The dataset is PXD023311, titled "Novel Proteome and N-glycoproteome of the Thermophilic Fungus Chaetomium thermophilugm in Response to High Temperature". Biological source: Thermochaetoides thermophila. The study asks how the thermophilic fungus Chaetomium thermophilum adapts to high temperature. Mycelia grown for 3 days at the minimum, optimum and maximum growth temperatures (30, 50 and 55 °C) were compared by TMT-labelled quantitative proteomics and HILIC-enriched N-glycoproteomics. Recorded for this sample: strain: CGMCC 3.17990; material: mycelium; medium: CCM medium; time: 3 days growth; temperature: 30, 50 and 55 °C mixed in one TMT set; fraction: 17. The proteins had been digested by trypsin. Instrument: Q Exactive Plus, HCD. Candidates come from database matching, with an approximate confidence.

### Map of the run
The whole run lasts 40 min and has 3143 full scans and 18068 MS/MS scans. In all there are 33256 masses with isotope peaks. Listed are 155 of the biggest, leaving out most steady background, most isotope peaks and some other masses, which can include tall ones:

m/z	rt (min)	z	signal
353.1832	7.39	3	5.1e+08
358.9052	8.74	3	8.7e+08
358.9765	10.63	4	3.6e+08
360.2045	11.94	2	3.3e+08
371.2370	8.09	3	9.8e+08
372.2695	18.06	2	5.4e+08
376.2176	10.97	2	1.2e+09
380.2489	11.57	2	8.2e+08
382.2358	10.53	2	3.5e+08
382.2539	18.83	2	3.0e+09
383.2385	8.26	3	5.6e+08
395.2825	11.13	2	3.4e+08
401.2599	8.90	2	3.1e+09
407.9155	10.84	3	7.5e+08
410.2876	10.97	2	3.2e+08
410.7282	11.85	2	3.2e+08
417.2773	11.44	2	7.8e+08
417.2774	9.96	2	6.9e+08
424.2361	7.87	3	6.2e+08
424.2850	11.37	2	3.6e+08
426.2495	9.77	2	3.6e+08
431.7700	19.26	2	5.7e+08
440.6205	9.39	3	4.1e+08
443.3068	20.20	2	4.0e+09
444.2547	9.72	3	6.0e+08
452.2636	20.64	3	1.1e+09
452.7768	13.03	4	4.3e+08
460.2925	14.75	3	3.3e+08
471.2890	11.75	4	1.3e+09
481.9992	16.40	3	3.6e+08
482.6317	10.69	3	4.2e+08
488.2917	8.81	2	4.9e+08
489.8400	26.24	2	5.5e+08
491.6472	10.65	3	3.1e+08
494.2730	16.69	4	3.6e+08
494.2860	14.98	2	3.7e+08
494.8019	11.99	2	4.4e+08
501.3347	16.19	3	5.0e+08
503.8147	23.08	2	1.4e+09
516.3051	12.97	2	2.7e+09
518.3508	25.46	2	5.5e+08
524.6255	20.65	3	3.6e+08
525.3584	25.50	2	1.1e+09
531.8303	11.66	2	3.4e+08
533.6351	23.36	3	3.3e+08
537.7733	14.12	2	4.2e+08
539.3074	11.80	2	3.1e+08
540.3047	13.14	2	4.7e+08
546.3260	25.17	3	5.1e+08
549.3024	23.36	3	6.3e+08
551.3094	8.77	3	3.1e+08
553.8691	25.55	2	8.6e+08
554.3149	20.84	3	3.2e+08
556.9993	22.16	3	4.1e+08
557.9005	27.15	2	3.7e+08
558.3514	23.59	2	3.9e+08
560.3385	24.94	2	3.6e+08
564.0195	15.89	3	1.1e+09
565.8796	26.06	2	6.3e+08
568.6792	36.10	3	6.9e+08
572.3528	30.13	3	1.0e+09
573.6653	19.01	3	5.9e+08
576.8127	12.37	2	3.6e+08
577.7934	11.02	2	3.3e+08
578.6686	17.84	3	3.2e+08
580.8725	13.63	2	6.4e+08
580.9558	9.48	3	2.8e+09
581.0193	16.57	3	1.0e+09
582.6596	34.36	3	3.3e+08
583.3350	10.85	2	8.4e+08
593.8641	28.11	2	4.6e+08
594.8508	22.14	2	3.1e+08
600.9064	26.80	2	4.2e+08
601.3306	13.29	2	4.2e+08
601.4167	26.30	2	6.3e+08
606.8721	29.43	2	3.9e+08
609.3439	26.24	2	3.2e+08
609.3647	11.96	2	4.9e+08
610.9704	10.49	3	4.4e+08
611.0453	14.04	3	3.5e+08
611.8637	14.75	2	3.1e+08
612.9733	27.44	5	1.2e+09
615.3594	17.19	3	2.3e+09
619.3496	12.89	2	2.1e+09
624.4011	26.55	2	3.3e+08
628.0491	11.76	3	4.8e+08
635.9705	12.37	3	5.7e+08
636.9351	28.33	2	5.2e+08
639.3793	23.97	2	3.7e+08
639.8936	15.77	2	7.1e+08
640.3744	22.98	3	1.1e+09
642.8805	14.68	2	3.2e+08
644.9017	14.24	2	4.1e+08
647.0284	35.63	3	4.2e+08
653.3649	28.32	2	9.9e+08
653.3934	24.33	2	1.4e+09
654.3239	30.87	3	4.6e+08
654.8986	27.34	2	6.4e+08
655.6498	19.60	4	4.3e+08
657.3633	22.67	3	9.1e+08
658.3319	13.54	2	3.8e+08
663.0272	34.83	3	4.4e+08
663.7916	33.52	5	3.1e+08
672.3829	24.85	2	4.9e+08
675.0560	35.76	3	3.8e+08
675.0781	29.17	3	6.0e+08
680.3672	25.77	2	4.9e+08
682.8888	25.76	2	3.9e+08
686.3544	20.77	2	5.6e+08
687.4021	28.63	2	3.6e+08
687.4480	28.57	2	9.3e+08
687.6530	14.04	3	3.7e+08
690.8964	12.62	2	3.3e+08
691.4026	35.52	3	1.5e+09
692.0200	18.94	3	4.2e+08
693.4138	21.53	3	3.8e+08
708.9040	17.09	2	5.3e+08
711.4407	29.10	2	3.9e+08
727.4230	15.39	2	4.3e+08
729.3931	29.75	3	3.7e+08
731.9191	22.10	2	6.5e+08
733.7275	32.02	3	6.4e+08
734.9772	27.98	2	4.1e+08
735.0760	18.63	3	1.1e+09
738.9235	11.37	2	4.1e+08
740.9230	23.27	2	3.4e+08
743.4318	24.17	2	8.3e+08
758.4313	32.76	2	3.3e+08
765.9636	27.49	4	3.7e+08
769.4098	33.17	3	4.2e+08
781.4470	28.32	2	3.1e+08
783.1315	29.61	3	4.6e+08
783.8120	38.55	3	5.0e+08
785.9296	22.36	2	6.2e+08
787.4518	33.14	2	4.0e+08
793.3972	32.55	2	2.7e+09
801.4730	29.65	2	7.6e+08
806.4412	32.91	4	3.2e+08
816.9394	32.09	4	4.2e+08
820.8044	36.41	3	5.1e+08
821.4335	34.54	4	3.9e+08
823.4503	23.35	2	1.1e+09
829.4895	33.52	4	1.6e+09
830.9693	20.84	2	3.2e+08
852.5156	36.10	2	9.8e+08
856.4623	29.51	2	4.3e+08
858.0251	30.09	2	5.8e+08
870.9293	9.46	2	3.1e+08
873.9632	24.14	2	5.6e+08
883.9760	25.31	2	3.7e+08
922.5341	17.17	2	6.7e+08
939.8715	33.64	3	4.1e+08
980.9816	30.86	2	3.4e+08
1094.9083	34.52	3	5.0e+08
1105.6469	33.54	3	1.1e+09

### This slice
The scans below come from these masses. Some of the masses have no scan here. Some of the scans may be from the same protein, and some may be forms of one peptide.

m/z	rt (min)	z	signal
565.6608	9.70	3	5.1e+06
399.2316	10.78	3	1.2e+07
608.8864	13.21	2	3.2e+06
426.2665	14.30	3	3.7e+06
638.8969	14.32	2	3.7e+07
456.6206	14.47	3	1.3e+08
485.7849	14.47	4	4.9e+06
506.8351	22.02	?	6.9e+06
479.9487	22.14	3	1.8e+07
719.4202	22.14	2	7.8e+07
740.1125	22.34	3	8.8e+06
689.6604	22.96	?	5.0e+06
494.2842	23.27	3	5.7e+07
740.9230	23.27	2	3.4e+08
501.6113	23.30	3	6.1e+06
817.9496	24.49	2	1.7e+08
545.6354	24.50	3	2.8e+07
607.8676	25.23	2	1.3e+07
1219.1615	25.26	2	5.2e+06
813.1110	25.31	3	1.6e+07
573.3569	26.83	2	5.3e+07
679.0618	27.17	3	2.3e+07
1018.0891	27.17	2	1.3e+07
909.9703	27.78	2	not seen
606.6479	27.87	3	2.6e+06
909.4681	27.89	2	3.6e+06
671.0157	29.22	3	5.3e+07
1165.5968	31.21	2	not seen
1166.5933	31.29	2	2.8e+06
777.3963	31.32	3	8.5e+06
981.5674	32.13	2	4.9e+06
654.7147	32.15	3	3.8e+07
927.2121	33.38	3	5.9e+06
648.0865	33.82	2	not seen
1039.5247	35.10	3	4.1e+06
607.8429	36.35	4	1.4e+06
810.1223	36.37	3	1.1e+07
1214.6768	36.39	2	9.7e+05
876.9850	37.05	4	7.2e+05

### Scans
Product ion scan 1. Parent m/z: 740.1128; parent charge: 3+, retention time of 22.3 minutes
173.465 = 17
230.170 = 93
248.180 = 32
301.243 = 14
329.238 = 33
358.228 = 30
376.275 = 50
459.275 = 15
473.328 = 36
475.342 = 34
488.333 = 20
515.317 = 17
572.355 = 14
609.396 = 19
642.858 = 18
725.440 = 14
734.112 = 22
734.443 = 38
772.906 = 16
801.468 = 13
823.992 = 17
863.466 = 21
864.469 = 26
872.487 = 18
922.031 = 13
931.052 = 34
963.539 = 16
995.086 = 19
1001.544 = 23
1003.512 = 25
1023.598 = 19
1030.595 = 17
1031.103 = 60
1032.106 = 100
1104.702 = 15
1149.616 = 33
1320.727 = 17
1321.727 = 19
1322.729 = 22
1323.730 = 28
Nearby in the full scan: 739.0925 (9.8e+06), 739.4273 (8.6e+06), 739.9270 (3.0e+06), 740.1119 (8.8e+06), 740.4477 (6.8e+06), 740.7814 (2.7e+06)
Peptide matches:
#1 [TMT6plex]-QTLTQAEIEELK[TMT6plex]K[TMT6plex] 0.99
Ions assigned: 230.170: cleaved tag; 376.275: y1; 734.443: p-NH3 3+; 931.052: y12 2+; 358.228: b1; 1001.544: b7; 734.112: p-H2O 3+; 488.333: y4 2+; 609.396: y6 2+; 823.992: y10 2+; 459.275: b2; 1104.702: y5; 572.355: b3; 801.468: b5; 922.031: b12 2+

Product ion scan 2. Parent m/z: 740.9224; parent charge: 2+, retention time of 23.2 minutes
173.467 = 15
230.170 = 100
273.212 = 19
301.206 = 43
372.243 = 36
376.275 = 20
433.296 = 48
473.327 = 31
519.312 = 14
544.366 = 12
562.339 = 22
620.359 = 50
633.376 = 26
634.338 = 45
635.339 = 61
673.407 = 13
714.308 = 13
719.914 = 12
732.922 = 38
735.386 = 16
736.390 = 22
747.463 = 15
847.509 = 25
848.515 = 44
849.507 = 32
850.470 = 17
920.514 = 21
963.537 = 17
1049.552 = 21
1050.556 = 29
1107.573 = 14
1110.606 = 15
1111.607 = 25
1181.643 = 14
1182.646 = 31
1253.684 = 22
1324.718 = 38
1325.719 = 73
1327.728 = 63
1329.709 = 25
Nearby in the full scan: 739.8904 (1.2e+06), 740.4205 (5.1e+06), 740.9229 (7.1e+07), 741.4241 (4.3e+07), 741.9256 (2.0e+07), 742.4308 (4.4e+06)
Peptide matches:
#1 [TMT6plex]-AAFDTLAEGK[TMT6plex] 0.99
Ions assigned: 230.170: cleaved tag; 433.296: y2; 634.338: b4; 301.206: b1; 372.243: b2; 633.376: y4; 847.509: y6; 562.339: y3; 376.275: y1; 273.212: a1; 735.386: b5; 519.312: b3

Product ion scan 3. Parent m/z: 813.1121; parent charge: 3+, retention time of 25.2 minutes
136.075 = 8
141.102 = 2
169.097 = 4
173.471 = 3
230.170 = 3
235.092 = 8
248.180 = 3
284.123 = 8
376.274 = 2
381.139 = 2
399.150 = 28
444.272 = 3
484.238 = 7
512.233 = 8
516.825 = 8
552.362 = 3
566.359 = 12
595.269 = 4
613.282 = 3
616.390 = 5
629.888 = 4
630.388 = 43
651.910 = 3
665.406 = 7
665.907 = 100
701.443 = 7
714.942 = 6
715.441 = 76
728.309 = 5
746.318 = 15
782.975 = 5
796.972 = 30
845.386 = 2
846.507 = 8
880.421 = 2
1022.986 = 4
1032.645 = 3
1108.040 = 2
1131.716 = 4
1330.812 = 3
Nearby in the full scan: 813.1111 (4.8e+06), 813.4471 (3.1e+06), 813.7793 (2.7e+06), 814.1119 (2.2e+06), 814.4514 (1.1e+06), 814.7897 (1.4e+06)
Peptide matches:
#1 [TMT6plex]-K[TMT6plex]GSITSVQAVYVPADDLTD 0.90
Ions assigned: 665.907: b9 2+; 715.441: b10 2+; 630.388: b8 2+; 796.972: b11 2+; 399.150: internal PADD; 746.318: y7; 566.359: b7 2+; 512.233: internal PADDL; 136.075: immonium Y; 284.123: internal PAD; 235.092: y2; 516.825: b6 2+; 846.507: b12 2+; 728.309: y7-H2O; 169.097: internal PA; 1131.716: b7; 230.170: cleaved tag; 613.282: internal PADDLT; 1032.645: b6; 1330.812: b9; 845.386: y8; 141.102: internal PA-CO

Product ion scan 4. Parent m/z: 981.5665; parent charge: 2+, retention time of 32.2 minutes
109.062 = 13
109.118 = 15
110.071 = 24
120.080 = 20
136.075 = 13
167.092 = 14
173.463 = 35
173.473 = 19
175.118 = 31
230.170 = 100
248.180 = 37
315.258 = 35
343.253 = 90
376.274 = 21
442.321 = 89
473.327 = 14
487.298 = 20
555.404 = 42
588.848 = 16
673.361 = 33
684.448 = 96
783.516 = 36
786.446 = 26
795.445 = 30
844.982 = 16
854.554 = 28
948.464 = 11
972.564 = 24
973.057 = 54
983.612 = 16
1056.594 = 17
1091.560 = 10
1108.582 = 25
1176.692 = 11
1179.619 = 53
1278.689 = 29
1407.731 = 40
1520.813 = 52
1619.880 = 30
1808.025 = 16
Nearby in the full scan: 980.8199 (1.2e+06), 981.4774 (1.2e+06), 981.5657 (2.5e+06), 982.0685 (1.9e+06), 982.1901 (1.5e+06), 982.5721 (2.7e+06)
Peptide matches:
#1 [TMT6plex]-LVLEVAQH[Carbamidomethyl]LGENVVR 0.75
#2 none of these 0.25
Ions assigned: 230.170: cleaved tag; 684.448: b4; 343.253: b1; 442.321: b2; 973.057: p-NH3 2+; 1179.619: y10; 1520.813: y13; 555.404: b3; 1407.731: y12; 783.516: b5; 315.258: a1; 673.361: y6; 175.118: y1; 795.445: b12 2+; 1619.880: y14; 1278.689: y11; 854.554: b6; 786.446: y7; 1108.582: y9; 972.564: p-H2O 2+; 110.071: immonium H; 487.298: y4; 844.982: b13 2+; 588.848: b8 2+; 1176.692: b8; 1091.560: y9-NH3

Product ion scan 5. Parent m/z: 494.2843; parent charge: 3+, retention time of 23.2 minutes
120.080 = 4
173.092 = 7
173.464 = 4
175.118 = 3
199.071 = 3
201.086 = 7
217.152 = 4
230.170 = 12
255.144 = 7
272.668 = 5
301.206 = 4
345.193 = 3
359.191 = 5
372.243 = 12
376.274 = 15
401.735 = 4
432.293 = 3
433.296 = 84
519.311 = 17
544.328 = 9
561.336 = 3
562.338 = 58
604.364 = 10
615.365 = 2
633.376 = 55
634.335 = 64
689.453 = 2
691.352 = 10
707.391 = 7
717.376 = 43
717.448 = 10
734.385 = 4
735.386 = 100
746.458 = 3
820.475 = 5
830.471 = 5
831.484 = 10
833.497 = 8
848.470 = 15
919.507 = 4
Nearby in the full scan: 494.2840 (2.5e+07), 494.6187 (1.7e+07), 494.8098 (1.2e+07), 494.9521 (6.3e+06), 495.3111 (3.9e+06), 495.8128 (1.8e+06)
Same neutral mass as scan 2, at another charge and at about the same time. Shared peaks include scan 2's b2, b3, b4, b5, y1, y2, y3 and y4.
Peptide matches:
#1 [TMT6plex]-AAFDTLAEGK[TMT6plex] 0.99
Ions assigned: 735.386: b5; 433.296: y2; 634.335: b4; 562.338: y3; 633.376: y4; 717.376: b5-H2O; 519.311: b3; 848.470: b6; 376.274: y1; 372.243: b2; 230.170: cleaved tag; 544.328: y3-H2O; 173.092: internal AE-CO; 707.391: a5; 201.086: internal AE; 272.668: y3-H2O 2+; 820.475: a6; 919.507: b7; 301.206: b1; 120.080: immonium F; 217.152: y2 2+; 746.458: y5; 615.365: y4-H2O

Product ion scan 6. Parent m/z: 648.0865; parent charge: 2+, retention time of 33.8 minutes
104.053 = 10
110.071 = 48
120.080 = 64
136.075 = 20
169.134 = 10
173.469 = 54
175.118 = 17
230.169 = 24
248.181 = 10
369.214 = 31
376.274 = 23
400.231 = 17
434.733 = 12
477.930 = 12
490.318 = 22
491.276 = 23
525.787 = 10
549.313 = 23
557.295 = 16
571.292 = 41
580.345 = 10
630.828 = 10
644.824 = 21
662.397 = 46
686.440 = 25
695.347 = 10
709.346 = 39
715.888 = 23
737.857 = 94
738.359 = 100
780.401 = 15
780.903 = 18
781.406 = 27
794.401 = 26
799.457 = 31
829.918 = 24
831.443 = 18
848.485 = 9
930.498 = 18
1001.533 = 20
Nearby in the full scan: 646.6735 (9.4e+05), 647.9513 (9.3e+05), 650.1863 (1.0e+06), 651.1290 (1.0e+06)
Peptide matches: unassigned

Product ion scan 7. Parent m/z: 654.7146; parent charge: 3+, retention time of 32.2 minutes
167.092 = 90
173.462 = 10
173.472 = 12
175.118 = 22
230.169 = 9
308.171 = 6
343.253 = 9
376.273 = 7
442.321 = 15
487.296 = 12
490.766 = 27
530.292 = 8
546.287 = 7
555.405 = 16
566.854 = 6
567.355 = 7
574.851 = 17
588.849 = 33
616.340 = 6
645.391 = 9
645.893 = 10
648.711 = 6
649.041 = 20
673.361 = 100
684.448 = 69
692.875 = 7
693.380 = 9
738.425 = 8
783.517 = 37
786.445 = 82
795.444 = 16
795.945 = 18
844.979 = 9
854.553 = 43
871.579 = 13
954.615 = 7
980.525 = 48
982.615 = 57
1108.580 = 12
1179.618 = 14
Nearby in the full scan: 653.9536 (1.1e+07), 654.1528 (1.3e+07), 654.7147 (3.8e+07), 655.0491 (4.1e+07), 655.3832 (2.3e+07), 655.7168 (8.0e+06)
Peptide matches:
#1 [TMT6plex]-LVLEVAQH[Carbamidomethyl]LGENVVR 0.90
Ions assigned: 673.361: y6; 786.445: y7; 684.448: b4; 982.615: b7; 980.525: y8; 854.553: b6; 783.517: b5; 588.849: b8 2+; 490.766: y8 2+; 175.118: y1; 649.041: p-NH3 3+; 795.945: b12 2+ 13C; 795.444: b12 2+; 555.405: b3; 442.321: b2; 1179.618: y10; 1108.580: y9; 487.296: y4; 645.893: b9 2+ 13C; 343.253: b1; 645.391: b9 2+; 230.169: cleaved tag; 844.979: b13 2+; 738.425: b11 2+; 954.615: a7; 546.287: y9-NH3 2+; 308.171: internal H[Carbamidomethyl]L; 616.340: y5; 648.711: p-H2O 3+

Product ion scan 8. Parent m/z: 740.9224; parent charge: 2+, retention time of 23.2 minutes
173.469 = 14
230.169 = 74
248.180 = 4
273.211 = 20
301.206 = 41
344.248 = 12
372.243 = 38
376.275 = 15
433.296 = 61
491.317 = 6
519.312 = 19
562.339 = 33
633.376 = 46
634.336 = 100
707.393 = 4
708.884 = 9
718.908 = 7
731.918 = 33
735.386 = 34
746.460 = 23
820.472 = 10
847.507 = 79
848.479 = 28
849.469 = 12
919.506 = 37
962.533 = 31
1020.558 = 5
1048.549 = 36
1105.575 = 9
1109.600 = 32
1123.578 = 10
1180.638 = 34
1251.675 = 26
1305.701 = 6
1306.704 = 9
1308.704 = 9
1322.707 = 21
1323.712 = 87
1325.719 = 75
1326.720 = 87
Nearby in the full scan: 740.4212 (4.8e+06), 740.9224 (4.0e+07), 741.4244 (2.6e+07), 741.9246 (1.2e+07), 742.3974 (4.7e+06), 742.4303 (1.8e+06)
The same precursor as scan 2 and at about the same time. Shared peaks include that scan's b3, b4, b5, y1, y2, y3, y4 and y6.
Peptide matches:
#1 [TMT6plex]-AAFDTLAEGK[TMT6plex] 0.99
Ions assigned: 634.336: b4; 847.507: y6; 230.169: cleaved tag; 433.296: y2; 633.376: y4; 301.206: b1; 372.243: b2; 919.506: b7; 1048.549: b8; 735.386: b5; 1180.638: y9; 562.339: y3; 731.918: p-H2O 2+; 1109.600: y8; 962.533: y7; 746.460: y5; 273.211: a1; 519.312: b3; 376.275: y1; 344.248: a2; 1105.575: b9; 491.317: a3; 1020.558: a8; 707.393: a5

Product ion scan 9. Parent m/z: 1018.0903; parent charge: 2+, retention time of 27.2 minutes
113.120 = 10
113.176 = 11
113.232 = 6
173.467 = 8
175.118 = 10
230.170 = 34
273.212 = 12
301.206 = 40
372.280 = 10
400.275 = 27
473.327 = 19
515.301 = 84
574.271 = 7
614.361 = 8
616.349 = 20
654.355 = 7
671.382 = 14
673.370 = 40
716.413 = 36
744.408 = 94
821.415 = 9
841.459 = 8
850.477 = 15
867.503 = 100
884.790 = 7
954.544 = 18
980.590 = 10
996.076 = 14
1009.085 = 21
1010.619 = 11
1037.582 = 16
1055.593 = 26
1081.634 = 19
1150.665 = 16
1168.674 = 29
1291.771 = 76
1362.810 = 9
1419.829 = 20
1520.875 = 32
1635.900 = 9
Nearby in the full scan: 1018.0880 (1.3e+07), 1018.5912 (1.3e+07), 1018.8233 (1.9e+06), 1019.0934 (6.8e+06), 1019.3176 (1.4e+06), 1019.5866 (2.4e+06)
Peptide matches:
#1 [TMT6plex]-AVDTGAPITIPVGPATLGR 0.99
Ions assigned: 867.503: y9; 744.408: b6; 515.301: b3; 1291.771: y13; 301.206: b1; 673.370: b5; 716.413: a6; 230.170: cleaved tag; 1520.875: y16; 1168.674: b10; 400.275: b2; 1055.593: b9; 1009.085: p-H2O 2+; 1419.829: y15; 616.349: b4; 1081.634: y11; 954.544: b8; 1037.582: b9-H2O; 1150.665: b10-H2O; 850.477: y9-NH3; 671.382: y7; 273.212: a1; 175.118: y1; 372.280: a2; 980.590: y10; 1635.900: y17; 1362.810: y14; 614.361: y6; 841.459: b7; 654.355: y7-NH3

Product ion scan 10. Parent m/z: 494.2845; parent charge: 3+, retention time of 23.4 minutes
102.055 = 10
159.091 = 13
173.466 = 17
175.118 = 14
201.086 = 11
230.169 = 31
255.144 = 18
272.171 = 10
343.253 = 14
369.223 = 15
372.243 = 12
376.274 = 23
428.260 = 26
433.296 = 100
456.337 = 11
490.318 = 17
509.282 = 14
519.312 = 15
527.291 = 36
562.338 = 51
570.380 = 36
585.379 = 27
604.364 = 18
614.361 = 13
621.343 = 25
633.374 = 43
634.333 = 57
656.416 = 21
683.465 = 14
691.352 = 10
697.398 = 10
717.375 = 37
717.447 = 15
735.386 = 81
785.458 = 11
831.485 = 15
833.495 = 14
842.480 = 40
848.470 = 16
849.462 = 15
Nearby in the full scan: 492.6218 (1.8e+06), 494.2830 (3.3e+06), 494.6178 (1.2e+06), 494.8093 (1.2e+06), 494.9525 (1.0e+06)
Same precursor as scan 5 and at about the same time. Shared peaks include that scan's b3, b4, b5, b6, y1, y2, y3 and y4.
Peptide matches:
#1 [TMT6plex]-AAFDTLAEGK[TMT6plex] 0.99
Ions assigned: 433.296: y2; 735.386: b5; 634.333: b4; 562.338: y3; 633.374: y4; 717.375: b5-H2O; 230.169: cleaved tag; 376.274: y1; 848.470: b6; 519.312: b3; 372.243: b2; 201.086: internal AE; 102.055: immonium E
Apparently also in the isolation window: [TMT6plex]-LVAGINASVPGVR, 3+, precursor 494.64. Ions: 175.118: y1; 428.260: y4; 570.380: b4; 614.361: y6; 683.465: b5

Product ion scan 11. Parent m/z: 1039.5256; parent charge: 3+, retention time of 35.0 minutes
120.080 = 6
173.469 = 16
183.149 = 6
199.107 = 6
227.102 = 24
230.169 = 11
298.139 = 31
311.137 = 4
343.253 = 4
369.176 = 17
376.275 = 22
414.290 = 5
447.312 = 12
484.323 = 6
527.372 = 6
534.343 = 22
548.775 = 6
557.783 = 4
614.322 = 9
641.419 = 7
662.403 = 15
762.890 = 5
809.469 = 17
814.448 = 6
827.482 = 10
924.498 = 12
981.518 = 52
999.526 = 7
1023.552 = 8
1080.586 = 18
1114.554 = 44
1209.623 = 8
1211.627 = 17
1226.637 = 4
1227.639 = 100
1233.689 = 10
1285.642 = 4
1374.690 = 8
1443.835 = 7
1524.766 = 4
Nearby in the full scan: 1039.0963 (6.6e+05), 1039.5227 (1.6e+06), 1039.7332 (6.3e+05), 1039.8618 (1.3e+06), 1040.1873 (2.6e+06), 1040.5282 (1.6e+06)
Peptide matches:
#1 [TMT6plex]-AILNGEGDDLPEAAFYMVGDFQSAK[TMT6plex] 0.99
Ions assigned: 1227.639: b10; 981.518: y7; 1114.554: b9; 298.139: internal PEA; 227.102: internal PE; 376.275: y1; 534.343: y3; 1080.586: y8; 809.469: y5; 369.176: internal PEAA; 1211.627: y9; 662.403: y4; 447.312: y2; 924.498: y6; 230.169: cleaved tag; 827.482: b6; 1374.690: y10; 1209.623: b10-H2O; 641.419: b4; 999.526: b8; 120.080: immonium F; 527.372: b3; 199.107: internal PE-CO; 414.290: b2; 1524.766: b13; 311.137: internal FY

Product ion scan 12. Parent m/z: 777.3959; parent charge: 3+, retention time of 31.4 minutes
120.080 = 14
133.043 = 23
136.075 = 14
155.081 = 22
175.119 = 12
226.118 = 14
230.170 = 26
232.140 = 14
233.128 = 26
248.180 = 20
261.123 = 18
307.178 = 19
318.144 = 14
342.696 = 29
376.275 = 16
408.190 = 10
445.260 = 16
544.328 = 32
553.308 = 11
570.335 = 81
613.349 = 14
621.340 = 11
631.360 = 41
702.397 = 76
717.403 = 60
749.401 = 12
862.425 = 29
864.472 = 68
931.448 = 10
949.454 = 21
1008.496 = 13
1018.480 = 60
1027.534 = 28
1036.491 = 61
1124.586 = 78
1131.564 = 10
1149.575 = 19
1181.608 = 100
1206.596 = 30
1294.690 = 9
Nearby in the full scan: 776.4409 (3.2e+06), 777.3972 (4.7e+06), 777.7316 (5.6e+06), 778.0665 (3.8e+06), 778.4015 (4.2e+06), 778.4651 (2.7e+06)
Peptide matches:
#1 [TMT6plex]-TNVSAC[Carbamidomethyl]SSIGPYFFPQIGR 0.99
Ions assigned: 1181.608: y10; 570.335: y5; 1124.586: y9; 702.397: b5; 864.472: y7; 1036.491: b8; 1018.480: b8-H2O; 717.403: y6; 631.360: b4; 544.328: b3; 1206.596: b10; 862.425: b6; 1027.534: y8; 230.170: cleaved tag; 233.128: internal PY-CO; 133.043: immonium C(cam); 155.081: internal GP; 949.454: b7; 1149.575: b9; 261.123: internal PY; 445.260: b2; 120.080: immonium F; 613.349: b4-H2O; 136.075: immonium Y; 232.140: y2; 318.144: internal GPY; 226.118: internal PQ; 1008.496: a8; 175.119: y1; 553.308: y5-NH3; 1131.564: b9-H2O; 408.190: internal PYF; 931.448: b7-H2O; 1294.690: y11

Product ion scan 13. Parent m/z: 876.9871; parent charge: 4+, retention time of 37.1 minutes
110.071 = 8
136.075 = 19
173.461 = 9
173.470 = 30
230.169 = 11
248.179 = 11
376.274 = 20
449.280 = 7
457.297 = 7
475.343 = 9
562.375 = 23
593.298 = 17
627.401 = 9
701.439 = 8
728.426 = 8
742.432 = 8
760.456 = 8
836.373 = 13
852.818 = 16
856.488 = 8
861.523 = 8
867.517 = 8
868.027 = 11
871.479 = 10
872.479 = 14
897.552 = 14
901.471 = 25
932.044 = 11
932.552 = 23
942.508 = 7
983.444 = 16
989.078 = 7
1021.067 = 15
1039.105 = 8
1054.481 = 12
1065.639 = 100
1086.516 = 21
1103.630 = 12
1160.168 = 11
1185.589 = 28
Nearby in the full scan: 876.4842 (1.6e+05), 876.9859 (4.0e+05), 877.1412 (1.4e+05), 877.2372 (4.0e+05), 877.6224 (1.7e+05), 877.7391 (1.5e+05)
Peptide matches:
#1 [TMT6plex]-GNILDDDNVIETLETLK[TMT6plex]TEAADISVK[TMT6plex] as its M+1 isotope 0.99
Ions assigned: 1185.589: b9; 932.552: y7; 562.375: y3; 1086.516: b8; 376.274: y1; 872.479: p-NH3 4+; 1103.630: y16 2+; 868.027: y12 2+ 13C; 1160.168: y17 2+; 932.044: y13 2+; 230.169: cleaved tag; 475.343: y2; 627.401: b4; 742.432: b5; 760.456: y10 2+; 867.517: y12 2+; 861.523: y6; 701.439: internal ETLK[TMT6plex]; 1039.105: y15 2+

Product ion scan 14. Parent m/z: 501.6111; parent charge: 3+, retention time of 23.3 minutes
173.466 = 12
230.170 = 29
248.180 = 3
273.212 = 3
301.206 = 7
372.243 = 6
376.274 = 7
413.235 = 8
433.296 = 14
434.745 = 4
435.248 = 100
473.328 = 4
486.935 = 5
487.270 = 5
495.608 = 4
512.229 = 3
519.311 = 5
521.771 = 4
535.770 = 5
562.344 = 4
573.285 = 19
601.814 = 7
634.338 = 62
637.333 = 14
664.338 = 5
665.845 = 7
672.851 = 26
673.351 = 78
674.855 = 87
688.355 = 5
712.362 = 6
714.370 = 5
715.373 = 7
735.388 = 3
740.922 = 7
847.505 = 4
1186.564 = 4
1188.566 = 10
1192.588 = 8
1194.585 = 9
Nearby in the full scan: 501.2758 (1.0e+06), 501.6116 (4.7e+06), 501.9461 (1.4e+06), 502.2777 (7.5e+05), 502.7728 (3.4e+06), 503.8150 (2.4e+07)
Compared with scan 10, the neutral mass is about 21.98 Da heavier. Recurring here: that scan's b2, b3, b4, b5, y1 and y2.
Peptide matches:
#1 [TMT6plex]-AAFDTLAEGK[TMT6plex], carrying a sodium ion in place of a proton (+21.982 Da) at an undetermined site 0.90
Ions assigned: 435.248: y6 2+; 634.338: b4; 230.170: cleaved tag; 433.296: y2; 376.274: y1; 601.814: y9 2+; 301.206: b1; 372.243: b2; 519.311: b3; 495.608: p-H2O 3+; 273.212: a1; 735.388: b5

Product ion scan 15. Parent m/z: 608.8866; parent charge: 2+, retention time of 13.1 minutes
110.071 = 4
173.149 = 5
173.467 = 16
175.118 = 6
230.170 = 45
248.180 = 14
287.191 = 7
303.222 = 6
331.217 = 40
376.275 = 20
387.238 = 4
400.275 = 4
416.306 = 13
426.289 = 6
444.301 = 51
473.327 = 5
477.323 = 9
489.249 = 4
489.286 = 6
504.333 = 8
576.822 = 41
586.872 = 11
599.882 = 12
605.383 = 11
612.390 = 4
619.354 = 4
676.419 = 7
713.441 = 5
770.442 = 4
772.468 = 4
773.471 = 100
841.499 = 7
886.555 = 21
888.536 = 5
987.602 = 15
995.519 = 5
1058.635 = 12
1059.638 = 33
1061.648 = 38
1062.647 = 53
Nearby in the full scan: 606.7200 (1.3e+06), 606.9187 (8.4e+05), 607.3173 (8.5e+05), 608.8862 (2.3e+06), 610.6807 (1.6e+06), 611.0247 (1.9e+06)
Peptide matches:
#1 [TMT6plex]-TLPATQK[TMT6plex] 0.99
Ions assigned: 773.471: y5; 444.301: b2; 230.170: cleaved tag; 331.217: b1; 886.555: y6; 376.275: y1; 416.306: a2; 599.882: p-H2O 2+; 605.383: y3; 504.333: y2; 676.419: y4; 841.499: b6; 303.222: a1; 426.289: b2-H2O; 713.441: b5; 612.390: b4; 387.238: y5 2+

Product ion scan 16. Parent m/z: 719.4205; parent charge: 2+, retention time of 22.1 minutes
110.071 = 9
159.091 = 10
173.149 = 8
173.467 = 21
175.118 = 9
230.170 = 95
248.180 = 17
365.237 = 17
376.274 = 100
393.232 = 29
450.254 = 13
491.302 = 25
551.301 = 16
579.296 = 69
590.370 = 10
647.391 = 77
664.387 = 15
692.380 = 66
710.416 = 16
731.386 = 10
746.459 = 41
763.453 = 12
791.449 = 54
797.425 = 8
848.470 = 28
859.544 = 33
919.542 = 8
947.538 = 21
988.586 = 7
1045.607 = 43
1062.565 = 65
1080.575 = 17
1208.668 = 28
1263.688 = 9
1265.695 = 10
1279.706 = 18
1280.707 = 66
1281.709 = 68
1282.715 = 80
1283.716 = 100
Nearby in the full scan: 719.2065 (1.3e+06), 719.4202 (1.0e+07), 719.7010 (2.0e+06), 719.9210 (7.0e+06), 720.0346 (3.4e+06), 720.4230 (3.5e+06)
Peptide matches:
#1 [TMT6plex]-YGELVGVDK[TMT6plex] 0.99
Ions assigned: 376.274: y1; 230.170: cleaved tag; 647.391: y4; 579.296: b3; 692.380: b4; 1062.565: b8; 791.449: b5; 1045.607: y8; 746.459: y5; 859.544: y6; 393.232: b1; 848.470: b6; 491.302: y2; 947.538: b7; 365.237: a1; 710.416: p-H2O 2+; 551.301: a3; 664.387: a4; 450.254: b2; 763.453: a5; 590.370: y3; 919.542: a7; 988.586: y7

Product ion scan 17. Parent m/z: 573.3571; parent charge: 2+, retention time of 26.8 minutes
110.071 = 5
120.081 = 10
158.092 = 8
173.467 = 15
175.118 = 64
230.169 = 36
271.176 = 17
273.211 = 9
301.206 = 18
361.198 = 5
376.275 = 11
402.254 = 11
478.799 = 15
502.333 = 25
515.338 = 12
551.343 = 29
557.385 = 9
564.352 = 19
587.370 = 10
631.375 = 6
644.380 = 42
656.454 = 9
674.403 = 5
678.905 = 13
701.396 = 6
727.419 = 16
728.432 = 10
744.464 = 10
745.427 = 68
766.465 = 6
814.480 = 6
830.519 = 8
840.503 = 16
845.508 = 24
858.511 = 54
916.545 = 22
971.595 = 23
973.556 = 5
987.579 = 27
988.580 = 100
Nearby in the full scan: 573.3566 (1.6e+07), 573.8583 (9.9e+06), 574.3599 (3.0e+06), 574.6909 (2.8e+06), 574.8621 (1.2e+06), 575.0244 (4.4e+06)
Peptide matches:
#1 [TMT6plex]-ATLETLLR 0.99
Ions assigned: 745.427: b5; 175.118: y1; 858.511: b6; 644.380: b4; 230.169: cleaved tag; 502.333: y4; 845.508: y7; 971.595: b7; 564.352: p-H2O 2+; 301.206: b1; 271.176: y2-NH3; 840.503: b6-H2O; 727.419: b5-H2O; 515.338: b3; 402.254: b2; 744.464: y6; 273.211: a1; 158.092: y1-NH3; 830.519: a6; 631.375: y5

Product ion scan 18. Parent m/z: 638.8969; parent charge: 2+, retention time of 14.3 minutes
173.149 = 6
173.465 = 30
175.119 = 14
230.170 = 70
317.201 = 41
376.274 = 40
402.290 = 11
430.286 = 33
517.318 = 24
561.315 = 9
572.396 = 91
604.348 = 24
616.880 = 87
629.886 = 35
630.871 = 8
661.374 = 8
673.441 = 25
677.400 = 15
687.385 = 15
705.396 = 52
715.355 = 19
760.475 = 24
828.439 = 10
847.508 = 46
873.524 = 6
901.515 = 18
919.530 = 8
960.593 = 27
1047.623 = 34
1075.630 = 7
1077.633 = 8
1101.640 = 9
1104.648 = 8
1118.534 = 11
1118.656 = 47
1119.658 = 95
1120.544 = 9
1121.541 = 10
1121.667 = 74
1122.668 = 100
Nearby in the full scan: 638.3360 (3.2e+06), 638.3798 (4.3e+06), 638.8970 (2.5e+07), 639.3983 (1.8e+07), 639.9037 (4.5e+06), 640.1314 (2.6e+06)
Peptide matches:
#1 [TMT6plex]-SLSSTPVK[TMT6plex] 0.99
Ions assigned: 572.396: y3; 230.170: cleaved tag; 705.396: b5; 847.508: y6; 317.201: b1; 376.274: y1; 629.886: p-H2O 2+; 430.286: b2; 960.593: y7; 673.441: y4; 604.348: b4; 760.475: y5; 517.318: b3; 901.515: b7; 677.400: a5; 687.385: b5-H2O; 402.290: a2; 873.524: a7

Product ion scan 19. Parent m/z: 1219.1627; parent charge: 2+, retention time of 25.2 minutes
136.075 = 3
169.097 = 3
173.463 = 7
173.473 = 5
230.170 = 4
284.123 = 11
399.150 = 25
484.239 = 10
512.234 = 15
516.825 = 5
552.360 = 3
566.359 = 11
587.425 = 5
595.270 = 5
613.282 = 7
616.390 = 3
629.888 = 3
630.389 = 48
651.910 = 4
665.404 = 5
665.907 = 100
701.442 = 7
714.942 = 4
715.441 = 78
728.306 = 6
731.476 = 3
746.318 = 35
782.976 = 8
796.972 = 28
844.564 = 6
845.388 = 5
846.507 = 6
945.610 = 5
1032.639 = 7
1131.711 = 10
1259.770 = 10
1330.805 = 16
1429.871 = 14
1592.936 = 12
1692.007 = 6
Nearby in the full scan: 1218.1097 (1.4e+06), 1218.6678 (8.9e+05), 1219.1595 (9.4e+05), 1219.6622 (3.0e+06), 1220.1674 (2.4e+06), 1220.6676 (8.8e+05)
The same neutral mass as scan 3, in a different charge state and at about the same time. The peaks in common include scan 3's b7, b9, b9 2+, b10 2+, b11 2+, b12 2+, y7 and y8.
Peptide matches:
#1 [TMT6plex]-K[TMT6plex]GSITSVQAVYVPADDLTD 0.99
Ions assigned: 665.907: b9 2+; 715.441: b10 2+; 746.318: y7; 796.972: b11 2+; 399.150: internal PADD; 1330.805: b9; 512.234: internal PADDL; 1429.871: b10; 1592.936: b11; 284.123: internal PAD; 1259.770: b8; 1131.711: b7; 613.282: internal PADDLT; 1032.639: b6; 728.306: y7-H2O; 1692.007: b12; 846.507: b12 2+; 844.564: b4; 845.388: y8; 587.425: b1; 945.610: b5; 230.170: cleaved tag; 136.075: immonium Y; 169.097: internal PA; 731.476: b3

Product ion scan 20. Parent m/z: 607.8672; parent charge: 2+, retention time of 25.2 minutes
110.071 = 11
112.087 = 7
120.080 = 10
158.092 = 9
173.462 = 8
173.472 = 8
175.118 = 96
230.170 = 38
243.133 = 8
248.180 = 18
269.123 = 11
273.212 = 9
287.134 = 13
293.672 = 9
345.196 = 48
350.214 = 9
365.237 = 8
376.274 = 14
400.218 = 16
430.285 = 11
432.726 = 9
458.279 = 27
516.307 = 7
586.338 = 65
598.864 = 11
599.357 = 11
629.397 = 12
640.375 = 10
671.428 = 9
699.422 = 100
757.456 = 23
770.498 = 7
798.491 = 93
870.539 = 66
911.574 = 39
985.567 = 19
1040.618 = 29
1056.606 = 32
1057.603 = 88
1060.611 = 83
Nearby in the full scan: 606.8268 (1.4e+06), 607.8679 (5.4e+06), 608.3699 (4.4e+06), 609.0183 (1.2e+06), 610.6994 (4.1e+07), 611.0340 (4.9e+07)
Peptide matches:
#1 [TMT6plex]-DIQLVLER 0.99
Ions assigned: 699.422: b4; 175.118: y1; 798.491: b5; 870.539: y7; 586.338: b3; 345.196: b1; 911.574: b6; 230.170: cleaved tag; 1040.618: b7; 458.279: b2; 757.456: y6; 400.218: y3-NH3; 287.134: y2-NH3; 629.397: y5; 599.357: p-NH3 2+; 430.285: a2; 598.864: p-H2O 2+; 671.428: a4; 158.092: y1-NH3; 243.133: internal LE; 770.498: a5; 112.087: immonium R-NH3; 516.307: y4

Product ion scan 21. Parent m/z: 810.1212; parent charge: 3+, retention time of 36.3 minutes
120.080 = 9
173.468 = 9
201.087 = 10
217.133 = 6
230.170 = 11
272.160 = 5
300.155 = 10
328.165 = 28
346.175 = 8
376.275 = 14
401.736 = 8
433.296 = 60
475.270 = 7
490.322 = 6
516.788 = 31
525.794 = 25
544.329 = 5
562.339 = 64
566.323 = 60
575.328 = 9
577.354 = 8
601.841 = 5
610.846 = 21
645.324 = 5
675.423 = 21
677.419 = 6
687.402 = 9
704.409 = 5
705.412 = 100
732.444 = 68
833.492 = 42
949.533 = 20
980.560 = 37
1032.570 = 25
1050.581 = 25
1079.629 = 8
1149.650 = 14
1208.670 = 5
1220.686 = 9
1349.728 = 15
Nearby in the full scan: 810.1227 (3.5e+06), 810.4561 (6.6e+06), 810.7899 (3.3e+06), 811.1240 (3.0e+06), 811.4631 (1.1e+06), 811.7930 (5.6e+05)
Peptide matches:
#1 [TMT6plex]-FLSQPFTVAQ[Deamidated]VFTGIEGK[TMT6plex] 0.99
Ions assigned: 705.412: b4; 732.444: y5; 562.339: y3; 433.296: y2; 833.492: y6; 980.560: y7; 328.165: internal PFT-H2O; 1050.581: b7; 1032.570: b7-H2O; 675.423: y4; 949.533: b6; 1349.728: b10; 1149.650: b8; 376.275: y1; 230.170: cleaved tag; 201.087: internal AQ[Deamidated]; 300.155: internal VAQ[Deamidated]; 687.402: b4-H2O; 120.080: immonium F; 1220.686: b9; 1079.629: y8; 577.354: b3; 346.175: internal PFT; 490.322: b2; 677.419: a4; 1208.670: y9; 272.160: internal TVA; 544.329: y3-H2O; 645.324: internal PFTVAQ[Deamidated]

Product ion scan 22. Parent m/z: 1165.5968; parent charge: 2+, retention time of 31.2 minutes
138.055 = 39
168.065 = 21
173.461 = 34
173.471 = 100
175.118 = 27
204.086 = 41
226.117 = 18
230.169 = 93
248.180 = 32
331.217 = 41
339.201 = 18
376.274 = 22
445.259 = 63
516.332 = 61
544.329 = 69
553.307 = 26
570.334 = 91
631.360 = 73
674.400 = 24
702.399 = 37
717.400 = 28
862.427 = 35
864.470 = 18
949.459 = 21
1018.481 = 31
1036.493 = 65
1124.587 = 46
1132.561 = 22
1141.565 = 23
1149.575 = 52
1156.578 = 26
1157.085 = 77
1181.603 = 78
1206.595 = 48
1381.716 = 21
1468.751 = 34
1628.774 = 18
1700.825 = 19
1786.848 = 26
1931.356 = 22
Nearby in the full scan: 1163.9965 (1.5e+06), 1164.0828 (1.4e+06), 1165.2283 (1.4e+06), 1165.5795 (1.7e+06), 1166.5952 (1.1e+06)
The same neutral mass as scan 12, at another charge and at about the same time. Recurring here: scan 12's b9, b10, y1, y5, y6, y7, y9 and y10.
Peptide matches:
#1 [TMT6plex]-TNVSAC[Carbamidomethyl]SSIGPYFFPQIGR 0.99
Ions assigned: 230.169: cleaved tag; 570.334: y5; 1181.603: y10; 1157.085: p-NH3 2+; 631.360: b4; 544.329: b3; 1036.493: b8; 445.259: b2; 516.332: a3; 1149.575: b9; 1206.595: b10; 1124.587: y9; 331.217: b1; 702.399: b5; 862.427: b6; 1468.751: y13; 1018.481: b8-H2O; 717.400: y6; 175.118: y1; 1156.578: p-H2O 2+; 1786.848: y16; 553.307: y5-NH3; 674.400: a5; 949.459: b7; 1381.716: y12; 1628.774: y14; 864.470: y7; 339.201: internal PQI; 226.117: internal PQ

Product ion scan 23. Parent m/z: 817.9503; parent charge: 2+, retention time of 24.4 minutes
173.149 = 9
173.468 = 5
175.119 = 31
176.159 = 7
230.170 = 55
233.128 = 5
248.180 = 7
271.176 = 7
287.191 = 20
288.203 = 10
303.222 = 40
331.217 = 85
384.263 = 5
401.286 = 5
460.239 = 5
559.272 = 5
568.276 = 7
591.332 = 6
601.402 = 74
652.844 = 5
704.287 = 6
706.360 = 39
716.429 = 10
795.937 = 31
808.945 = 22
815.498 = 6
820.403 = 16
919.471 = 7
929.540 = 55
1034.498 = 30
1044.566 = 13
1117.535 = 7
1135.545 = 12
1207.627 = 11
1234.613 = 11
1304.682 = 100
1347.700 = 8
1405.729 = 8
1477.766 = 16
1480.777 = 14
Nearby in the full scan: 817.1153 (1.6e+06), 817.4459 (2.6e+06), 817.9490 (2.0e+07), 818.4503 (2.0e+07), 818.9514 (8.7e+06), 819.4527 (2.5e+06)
Peptide matches:
#1 [TMT6plex]-TPYDNVDTVLIR 0.99
Ions assigned: 1304.682: y11; 331.217: b1; 601.402: y5; 929.540: y8; 230.170: cleaved tag; 303.222: a1; 706.360: b4; 175.119: y1; 1034.498: b7; 808.945: p-H2O 2+; 820.403: b5; 1044.566: y9; 1135.545: b8; 1234.613: b9; 1207.627: y10; 716.429: y6; 288.203: y2; 1347.700: b10; 1117.535: b8-H2O; 919.471: b6; 271.176: y2-NH3; 704.287: internal PYDNVD; 815.498: y7; 591.332: b3; 401.286: y3; 652.844: y11 2+; 384.263: y3-NH3

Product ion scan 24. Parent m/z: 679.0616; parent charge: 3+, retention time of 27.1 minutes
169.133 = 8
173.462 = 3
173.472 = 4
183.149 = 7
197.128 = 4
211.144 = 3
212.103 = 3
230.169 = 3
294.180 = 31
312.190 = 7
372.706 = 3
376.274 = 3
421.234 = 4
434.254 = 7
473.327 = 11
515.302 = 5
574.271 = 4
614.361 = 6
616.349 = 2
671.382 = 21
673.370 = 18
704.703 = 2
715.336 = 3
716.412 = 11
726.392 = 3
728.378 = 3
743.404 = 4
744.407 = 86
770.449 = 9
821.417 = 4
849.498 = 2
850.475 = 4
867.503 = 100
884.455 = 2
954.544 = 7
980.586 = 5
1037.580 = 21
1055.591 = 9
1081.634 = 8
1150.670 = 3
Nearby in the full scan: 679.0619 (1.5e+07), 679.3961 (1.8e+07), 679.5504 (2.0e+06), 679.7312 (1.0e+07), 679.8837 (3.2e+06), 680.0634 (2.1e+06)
The same neutral mass as scan 9, at another charge and at about the same time. Recurring here: that scan's b6, b8, b9, y6, y7, y9, y10 and y11.
Peptide matches:
#1 [TMT6plex]-AVDTGAPITIPVGPATLGR 0.99
Ions assigned: 867.503: y9; 744.407: b6; 294.180: internal PIT-H2O; 671.382: y7; 1037.580: b9-H2O; 673.370: b5; 716.412: a6; 1055.591: b9; 770.449: y8; 169.133: internal PV-CO; 1081.634: y11; 183.149: internal PI-CO; 434.254: y9 2+; 954.544: b8; 312.190: internal PIT; 614.361: y6; 980.586: y10; 515.302: b3; 850.475: y9-NH3; 197.128: internal PV; 211.144: internal PI; 1150.670: b10-H2O; 230.169: cleaved tag; 726.392: b6-H2O; 849.498: y9-H2O; 616.349: b4

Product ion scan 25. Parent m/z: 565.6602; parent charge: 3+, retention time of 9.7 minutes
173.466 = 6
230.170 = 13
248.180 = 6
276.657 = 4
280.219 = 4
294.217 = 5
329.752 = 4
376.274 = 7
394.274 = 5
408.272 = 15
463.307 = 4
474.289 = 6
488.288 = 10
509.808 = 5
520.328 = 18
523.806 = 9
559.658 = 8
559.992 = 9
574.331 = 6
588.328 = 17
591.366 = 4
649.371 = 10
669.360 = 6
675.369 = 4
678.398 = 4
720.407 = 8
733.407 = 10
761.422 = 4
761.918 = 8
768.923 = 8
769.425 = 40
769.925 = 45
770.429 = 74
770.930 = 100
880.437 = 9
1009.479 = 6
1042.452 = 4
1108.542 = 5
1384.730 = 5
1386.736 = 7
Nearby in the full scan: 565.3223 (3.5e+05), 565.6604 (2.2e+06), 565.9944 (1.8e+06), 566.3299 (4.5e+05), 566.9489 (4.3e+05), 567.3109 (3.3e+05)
Peptide matches:
#1 [TMT6plex]-K[TMT6plex]VEC[Carbamidomethyl]AEGSK[TMT6plex] 0.99
Ions assigned: 520.328: y3; 588.328: b6 2+; 408.272: b3 2+; 230.170: cleaved tag; 649.371: y4; 488.288: b4 2+; 523.806: b5 2+; 880.437: y6; 559.992: p-H2O 3+ 13C; 720.407: y5; 559.658: p-H2O 3+; 376.274: y1; 1009.479: y7; 294.217: b1 2+; 1108.542: y8; 463.307: y2

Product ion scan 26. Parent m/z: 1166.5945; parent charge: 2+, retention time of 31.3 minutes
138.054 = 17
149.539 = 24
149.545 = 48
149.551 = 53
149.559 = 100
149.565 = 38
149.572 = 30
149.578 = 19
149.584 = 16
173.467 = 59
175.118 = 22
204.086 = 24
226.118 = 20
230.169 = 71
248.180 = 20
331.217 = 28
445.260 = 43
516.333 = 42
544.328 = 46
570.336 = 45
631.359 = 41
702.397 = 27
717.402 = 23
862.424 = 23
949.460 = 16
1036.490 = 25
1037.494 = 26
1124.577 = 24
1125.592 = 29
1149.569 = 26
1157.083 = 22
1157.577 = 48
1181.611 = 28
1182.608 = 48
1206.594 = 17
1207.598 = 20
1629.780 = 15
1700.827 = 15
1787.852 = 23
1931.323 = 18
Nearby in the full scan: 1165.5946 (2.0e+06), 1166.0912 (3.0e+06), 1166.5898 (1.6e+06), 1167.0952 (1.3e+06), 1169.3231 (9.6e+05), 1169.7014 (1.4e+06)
Peptide matches:
#1 [TMT6plex]-TNVSAC[Carbamidomethyl]SSIGPYFFPQIGR as its M+2 isotope 0.99
Ions assigned: 230.169: cleaved tag; 1182.608: y10 13C; 1157.577: p-NH3 2+ 13C; 544.328: b3; 570.336: y5; 445.260: b2; 516.333: a3; 631.359: b4; 1181.611: y10; 331.217: b1; 702.397: b5; 1149.569: b9; 1037.494: b8 13C; 1036.490: b8; 1124.577: y9; 862.424: b6; 717.402: y6; 175.118: y1; 1157.083: p-NH3 2+; 1207.598: b10 13C; 1206.594: b10; 949.460: b7

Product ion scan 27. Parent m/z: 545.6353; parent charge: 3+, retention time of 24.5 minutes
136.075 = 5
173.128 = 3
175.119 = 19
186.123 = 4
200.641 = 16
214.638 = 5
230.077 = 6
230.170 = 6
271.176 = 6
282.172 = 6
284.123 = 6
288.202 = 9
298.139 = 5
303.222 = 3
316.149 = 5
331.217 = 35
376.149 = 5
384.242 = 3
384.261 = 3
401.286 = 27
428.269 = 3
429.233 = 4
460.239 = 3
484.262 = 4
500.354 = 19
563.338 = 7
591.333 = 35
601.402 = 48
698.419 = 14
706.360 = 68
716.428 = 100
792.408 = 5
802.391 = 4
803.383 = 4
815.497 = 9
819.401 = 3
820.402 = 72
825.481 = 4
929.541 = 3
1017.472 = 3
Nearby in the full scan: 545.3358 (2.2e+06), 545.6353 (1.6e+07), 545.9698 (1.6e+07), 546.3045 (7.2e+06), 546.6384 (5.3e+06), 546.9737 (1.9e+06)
The same neutral mass as scan 23, at another charge and at about the same time. The peaks in common include that scan's b5, y1, y2, y3, y5, y6, y7 and y8.
Peptide matches:
#1 [TMT6plex]-TPYDNVDTVLIR 0.99
Ions assigned: 716.428: y6; 820.402: b5; 706.360: b4; 601.402: y5; 591.333: b3; 331.217: b1; 401.286: y3; 500.354: y4; 175.119: y1; 698.419: y6-H2O; 288.202: y2; 815.497: y7; 563.338: a3; 230.077: internal DN; 230.170: cleaved tag; 271.176: y2-NH3; 316.149: internal VDT; 136.075: immonium Y; 792.408: a5; 376.149: internal PYD; 298.139: internal VDT-H2O; 802.391: b5-H2O; 803.383: b5-NH3; 429.233: internal DTVL; 1017.472: b7-NH3; 303.222: a1; 384.261: y3-NH3; 929.541: y8; 428.269: b2

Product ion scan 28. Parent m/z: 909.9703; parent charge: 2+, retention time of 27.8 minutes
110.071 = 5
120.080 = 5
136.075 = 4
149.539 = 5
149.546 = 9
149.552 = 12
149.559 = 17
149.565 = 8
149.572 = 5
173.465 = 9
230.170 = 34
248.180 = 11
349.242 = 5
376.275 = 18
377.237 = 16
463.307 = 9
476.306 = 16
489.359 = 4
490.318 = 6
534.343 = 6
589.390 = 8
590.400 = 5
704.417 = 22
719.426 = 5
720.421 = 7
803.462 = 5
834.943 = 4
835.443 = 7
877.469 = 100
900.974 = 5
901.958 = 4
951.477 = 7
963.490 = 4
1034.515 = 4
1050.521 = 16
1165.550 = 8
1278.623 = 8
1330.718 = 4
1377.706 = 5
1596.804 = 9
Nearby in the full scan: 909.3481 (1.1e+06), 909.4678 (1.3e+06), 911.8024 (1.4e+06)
Peptide matches:
#1 [TMT6plex]-FVIDSC[Carbamidomethyl]M[Oxidation]WASK[TMT6plex] as its M+1 isotope 0.99
Ions assigned: 877.469: p-CH4SO 2+; 230.170: cleaved tag; 704.417: b4; 376.275: y1; 377.237: b1; 476.306: b2; 1050.521: y7-CH4SO; 463.307: y2; 1165.550: y8-CH4SO; 1278.623: y9-CH4SO; 589.390: b3; 720.421: y4; 951.477: b6; 534.343: y3; 120.080: immonium F; 803.462: y5-CH4SO; 349.242: a1; 1377.706: y10-CH4SO; 1034.515: b7-CH4SO; 963.490: y6-CH4SO

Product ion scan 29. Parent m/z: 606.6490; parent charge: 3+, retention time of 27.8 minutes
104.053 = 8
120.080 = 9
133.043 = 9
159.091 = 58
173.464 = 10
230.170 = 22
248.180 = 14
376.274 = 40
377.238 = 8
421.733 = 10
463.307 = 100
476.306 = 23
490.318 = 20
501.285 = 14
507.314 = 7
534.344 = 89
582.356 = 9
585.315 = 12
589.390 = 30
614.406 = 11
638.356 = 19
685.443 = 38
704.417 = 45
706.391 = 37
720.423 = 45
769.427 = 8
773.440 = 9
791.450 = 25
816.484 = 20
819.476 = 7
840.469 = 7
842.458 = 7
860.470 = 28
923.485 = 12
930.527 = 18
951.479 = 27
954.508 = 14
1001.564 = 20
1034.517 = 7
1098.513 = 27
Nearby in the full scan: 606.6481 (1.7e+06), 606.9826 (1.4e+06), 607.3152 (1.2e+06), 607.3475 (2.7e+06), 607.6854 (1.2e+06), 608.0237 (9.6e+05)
Peptide matches:
#1 [TMT6plex]-FVIDSC[Carbamidomethyl]M[Oxidation]WASK[TMT6plex] 0.99
Ions assigned: 463.307: y2; 534.344: y3; 159.091: immonium W; 704.417: b4; 720.423: y4; 376.274: y1; 589.390: b3; 951.479: b6; 1098.513: b7; 791.450: b5; 476.306: b2; 230.170: cleaved tag; 585.315: p-CH4SO 3+; 923.485: a6; 773.440: b5-H2O; 133.043: immonium C(cam); 120.080: immonium F; 104.053: immonium M; 377.238: b1; 1034.517: b7-CH4SO

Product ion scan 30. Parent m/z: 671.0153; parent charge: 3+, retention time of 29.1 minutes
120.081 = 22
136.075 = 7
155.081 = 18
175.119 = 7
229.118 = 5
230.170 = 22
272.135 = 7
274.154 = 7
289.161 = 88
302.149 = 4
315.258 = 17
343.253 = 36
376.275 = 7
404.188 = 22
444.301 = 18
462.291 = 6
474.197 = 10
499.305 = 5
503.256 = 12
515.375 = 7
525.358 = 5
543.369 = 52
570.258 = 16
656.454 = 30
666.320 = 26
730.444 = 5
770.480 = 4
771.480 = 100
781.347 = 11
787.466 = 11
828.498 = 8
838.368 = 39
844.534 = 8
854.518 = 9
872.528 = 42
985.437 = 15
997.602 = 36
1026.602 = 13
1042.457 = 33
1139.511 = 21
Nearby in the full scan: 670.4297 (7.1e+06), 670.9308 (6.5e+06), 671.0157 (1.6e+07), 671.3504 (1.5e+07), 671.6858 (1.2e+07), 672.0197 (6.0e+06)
Peptide matches: not identified

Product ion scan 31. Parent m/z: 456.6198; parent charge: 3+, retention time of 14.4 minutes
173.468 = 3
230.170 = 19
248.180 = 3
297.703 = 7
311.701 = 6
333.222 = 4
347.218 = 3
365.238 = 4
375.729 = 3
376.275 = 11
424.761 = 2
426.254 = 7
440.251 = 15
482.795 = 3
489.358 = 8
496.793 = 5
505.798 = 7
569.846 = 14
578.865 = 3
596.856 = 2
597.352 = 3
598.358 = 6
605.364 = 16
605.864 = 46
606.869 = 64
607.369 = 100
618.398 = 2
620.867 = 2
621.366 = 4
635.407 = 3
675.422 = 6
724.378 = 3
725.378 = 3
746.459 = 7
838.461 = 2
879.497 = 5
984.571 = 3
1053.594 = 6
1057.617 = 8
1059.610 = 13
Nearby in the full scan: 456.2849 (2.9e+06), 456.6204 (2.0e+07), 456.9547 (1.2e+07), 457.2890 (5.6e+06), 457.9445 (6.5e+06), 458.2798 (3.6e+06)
Peptide matches: unassigned

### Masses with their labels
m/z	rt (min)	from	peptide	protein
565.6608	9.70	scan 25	[TMT6plex]-K[TMT6plex]VEC[Carbamidomethyl]AEGSK[TMT6plex]	tRNA (adenine(58)-N(1))-methyltransferase non-catalytic subunit TRM6 (G0S3F1)
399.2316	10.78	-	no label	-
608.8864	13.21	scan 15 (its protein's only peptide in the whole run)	[TMT6plex]-TLPATQK[TMT6plex]	Dihydroxyacetone kinase-like protein (G0SFA4) (rests on one peptide)
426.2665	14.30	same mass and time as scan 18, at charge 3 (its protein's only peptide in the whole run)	[TMT6plex]-SLSSTPVK[TMT6plex]	Gamma subunit-like protein (G0S9B3) (rests on one peptide)
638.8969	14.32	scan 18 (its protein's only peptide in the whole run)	[TMT6plex]-SLSSTPVK[TMT6plex]	Gamma subunit-like protein (G0S9B3) (rests on one peptide)
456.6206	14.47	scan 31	no label	-
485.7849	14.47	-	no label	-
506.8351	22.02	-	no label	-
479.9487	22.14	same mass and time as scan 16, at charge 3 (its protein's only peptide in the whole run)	[TMT6plex]-YGELVGVDK[TMT6plex]	NADH dehydrogenase [ubiquinone] 1 alpha subcomplex subunit (G0S775) (rests on one peptide)
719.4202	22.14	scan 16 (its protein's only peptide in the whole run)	[TMT6plex]-YGELVGVDK[TMT6plex]	NADH dehydrogenase [ubiquinone] 1 alpha subcomplex subunit (G0S775) (rests on one peptide)
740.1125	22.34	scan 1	[TMT6plex]-QTLTQAEIEELK[TMT6plex]K[TMT6plex]	tRNA (adenine(58)-N(1))-methyltransferase non-catalytic subunit TRM6 (G0S3F1)
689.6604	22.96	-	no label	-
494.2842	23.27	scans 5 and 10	[TMT6plex]-AAFDTLAEGK[TMT6plex]	Isocitrate dehydrogenase [NAD] subunit 2, mitochondrial (G0S5U4)
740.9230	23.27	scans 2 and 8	[TMT6plex]-AAFDTLAEGK[TMT6plex]	Isocitrate dehydrogenase [NAD] subunit 2, mitochondrial (G0S5U4)
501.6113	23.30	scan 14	[TMT6plex]-AAFDTLAEGK[TMT6plex] with a sodium ion in place of a proton (+21.982 Da) (unlocalised)	Isocitrate dehydrogenase [NAD] subunit 2, mitochondrial (G0S5U4)
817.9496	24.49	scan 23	[TMT6plex]-TPYDNVDTVLIR	Isocitrate dehydrogenase [NAD] subunit 2, mitochondrial (G0S5U4)
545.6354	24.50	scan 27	[TMT6plex]-TPYDNVDTVLIR	Isocitrate dehydrogenase [NAD] subunit 2, mitochondrial (G0S5U4)
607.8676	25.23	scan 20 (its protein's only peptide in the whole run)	[TMT6plex]-DIQLVLER	Transcription initiation factor TFIID subunit 12 domain-containing protein (G0S2A1) (rests on one peptide)
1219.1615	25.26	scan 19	[TMT6plex]-K[TMT6plex]GSITSVQAVYVPADDLTD	ATP synthase subunit beta (G0RYC9)
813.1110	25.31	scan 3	[TMT6plex]-K[TMT6plex]GSITSVQAVYVPADDLTD	ATP synthase subunit beta (G0RYC9)
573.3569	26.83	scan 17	[TMT6plex]-ATLETLLR	Exportin-1 C-terminal domain-containing protein (G0RZB7)
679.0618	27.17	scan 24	[TMT6plex]-AVDTGAPITIPVGPATLGR	ATP synthase subunit beta (G0RYC9)
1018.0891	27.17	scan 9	[TMT6plex]-AVDTGAPITIPVGPATLGR	ATP synthase subunit beta (G0RYC9)
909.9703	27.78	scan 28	[TMT6plex]-FVIDSC[Carbamidomethyl]M[Oxidation]WASK[TMT6plex] as its M+1 isotope	Exportin-1 C-terminal domain-containing protein (G0RZB7)
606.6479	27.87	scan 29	[TMT6plex]-FVIDSC[Carbamidomethyl]M[Oxidation]WASK[TMT6plex]	Exportin-1 C-terminal domain-containing protein (G0RZB7)
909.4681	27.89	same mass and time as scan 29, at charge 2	[TMT6plex]-FVIDSC[Carbamidomethyl]M[Oxidation]WASK[TMT6plex]	Exportin-1 C-terminal domain-containing protein (G0RZB7)
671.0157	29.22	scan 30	no label	-
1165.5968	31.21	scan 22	[TMT6plex]-TNVSAC[Carbamidomethyl]SSIGPYFFPQIGR	Exportin-1 C-terminal domain-containing protein (G0RZB7)
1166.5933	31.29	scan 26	[TMT6plex]-TNVSAC[Carbamidomethyl]SSIGPYFFPQIGR as its M+2 isotope	Exportin-1 C-terminal domain-containing protein (G0RZB7)
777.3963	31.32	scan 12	[TMT6plex]-TNVSAC[Carbamidomethyl]SSIGPYFFPQIGR	Exportin-1 C-terminal domain-containing protein (G0RZB7)
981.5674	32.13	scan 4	[TMT6plex]-LVLEVAQH[Carbamidomethyl]LGENVVR (uncertain)	ATP synthase subunit beta (G0RYC9), if the peptide is right
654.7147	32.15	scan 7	[TMT6plex]-LVLEVAQH[Carbamidomethyl]LGENVVR	ATP synthase subunit beta (G0RYC9)
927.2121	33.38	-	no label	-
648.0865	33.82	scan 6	no label	-
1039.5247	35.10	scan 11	[TMT6plex]-AILNGEGDDLPEAAFYMVGDFQSAK[TMT6plex]	ATP synthase subunit beta (G0RYC9)
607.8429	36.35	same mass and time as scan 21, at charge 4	[TMT6plex]-FLSQPFTVAQ[Deamidated]VFTGIEGK[TMT6plex]	ATP synthase subunit beta (G0RYC9)
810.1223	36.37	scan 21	[TMT6plex]-FLSQPFTVAQ[Deamidated]VFTGIEGK[TMT6plex]	ATP synthase subunit beta (G0RYC9)
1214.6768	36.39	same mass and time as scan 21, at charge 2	[TMT6plex]-FLSQPFTVAQ[Deamidated]VFTGIEGK[TMT6plex]	ATP synthase subunit beta (G0RYC9)
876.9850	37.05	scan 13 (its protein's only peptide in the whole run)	[TMT6plex]-GNILDDDNVIETLETLK[TMT6plex]TEAADISVK[TMT6plex] as its M+1 isotope	Dynein heavy chain, cytoplasmic (G0S3U5) (rests on one peptide)

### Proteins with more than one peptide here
- Scans 1 and 25: 2 peptides of tRNA (adenine(58)-N(1))-methyltransferase non-catalytic subunit TRM6 (CTHT_0020790, G0S3F1, Chaetomium thermophilum). These scans cover residues 140-152 and 603-611 of its 622 residues.
- Scans 2, 5, 8, 10, 14, 23 and 27: 2 peptides of Isocitrate dehydrogenase [NAD] subunit 2, mitochondrial (CTHT_0033640, G0S5U4, Chaetomium thermophilum). These scans cover residues 154-165 and 350-359 of its 382 residues.
- Scans 3, 7, 9, 11, 19, 21 and 24: 5 peptides of ATP synthase subunit beta (CTHT_0006240, G0RYC9, Chaetomium thermophilum). These scans cover residues 88-102, 118-136, 343-361, 455-472 and 485-509 of its 524 residues. Scan 4 may belong here too.
- Scans 12, 17, 22, 26, 28 and 29: 3 peptides of Exportin-1 C-terminal domain-containing protein (CTHT_0002400, G0RZB7, Chaetomium thermophilum). These scans cover residues 170-177, 657-675 and 836-846 of its 1043 residues.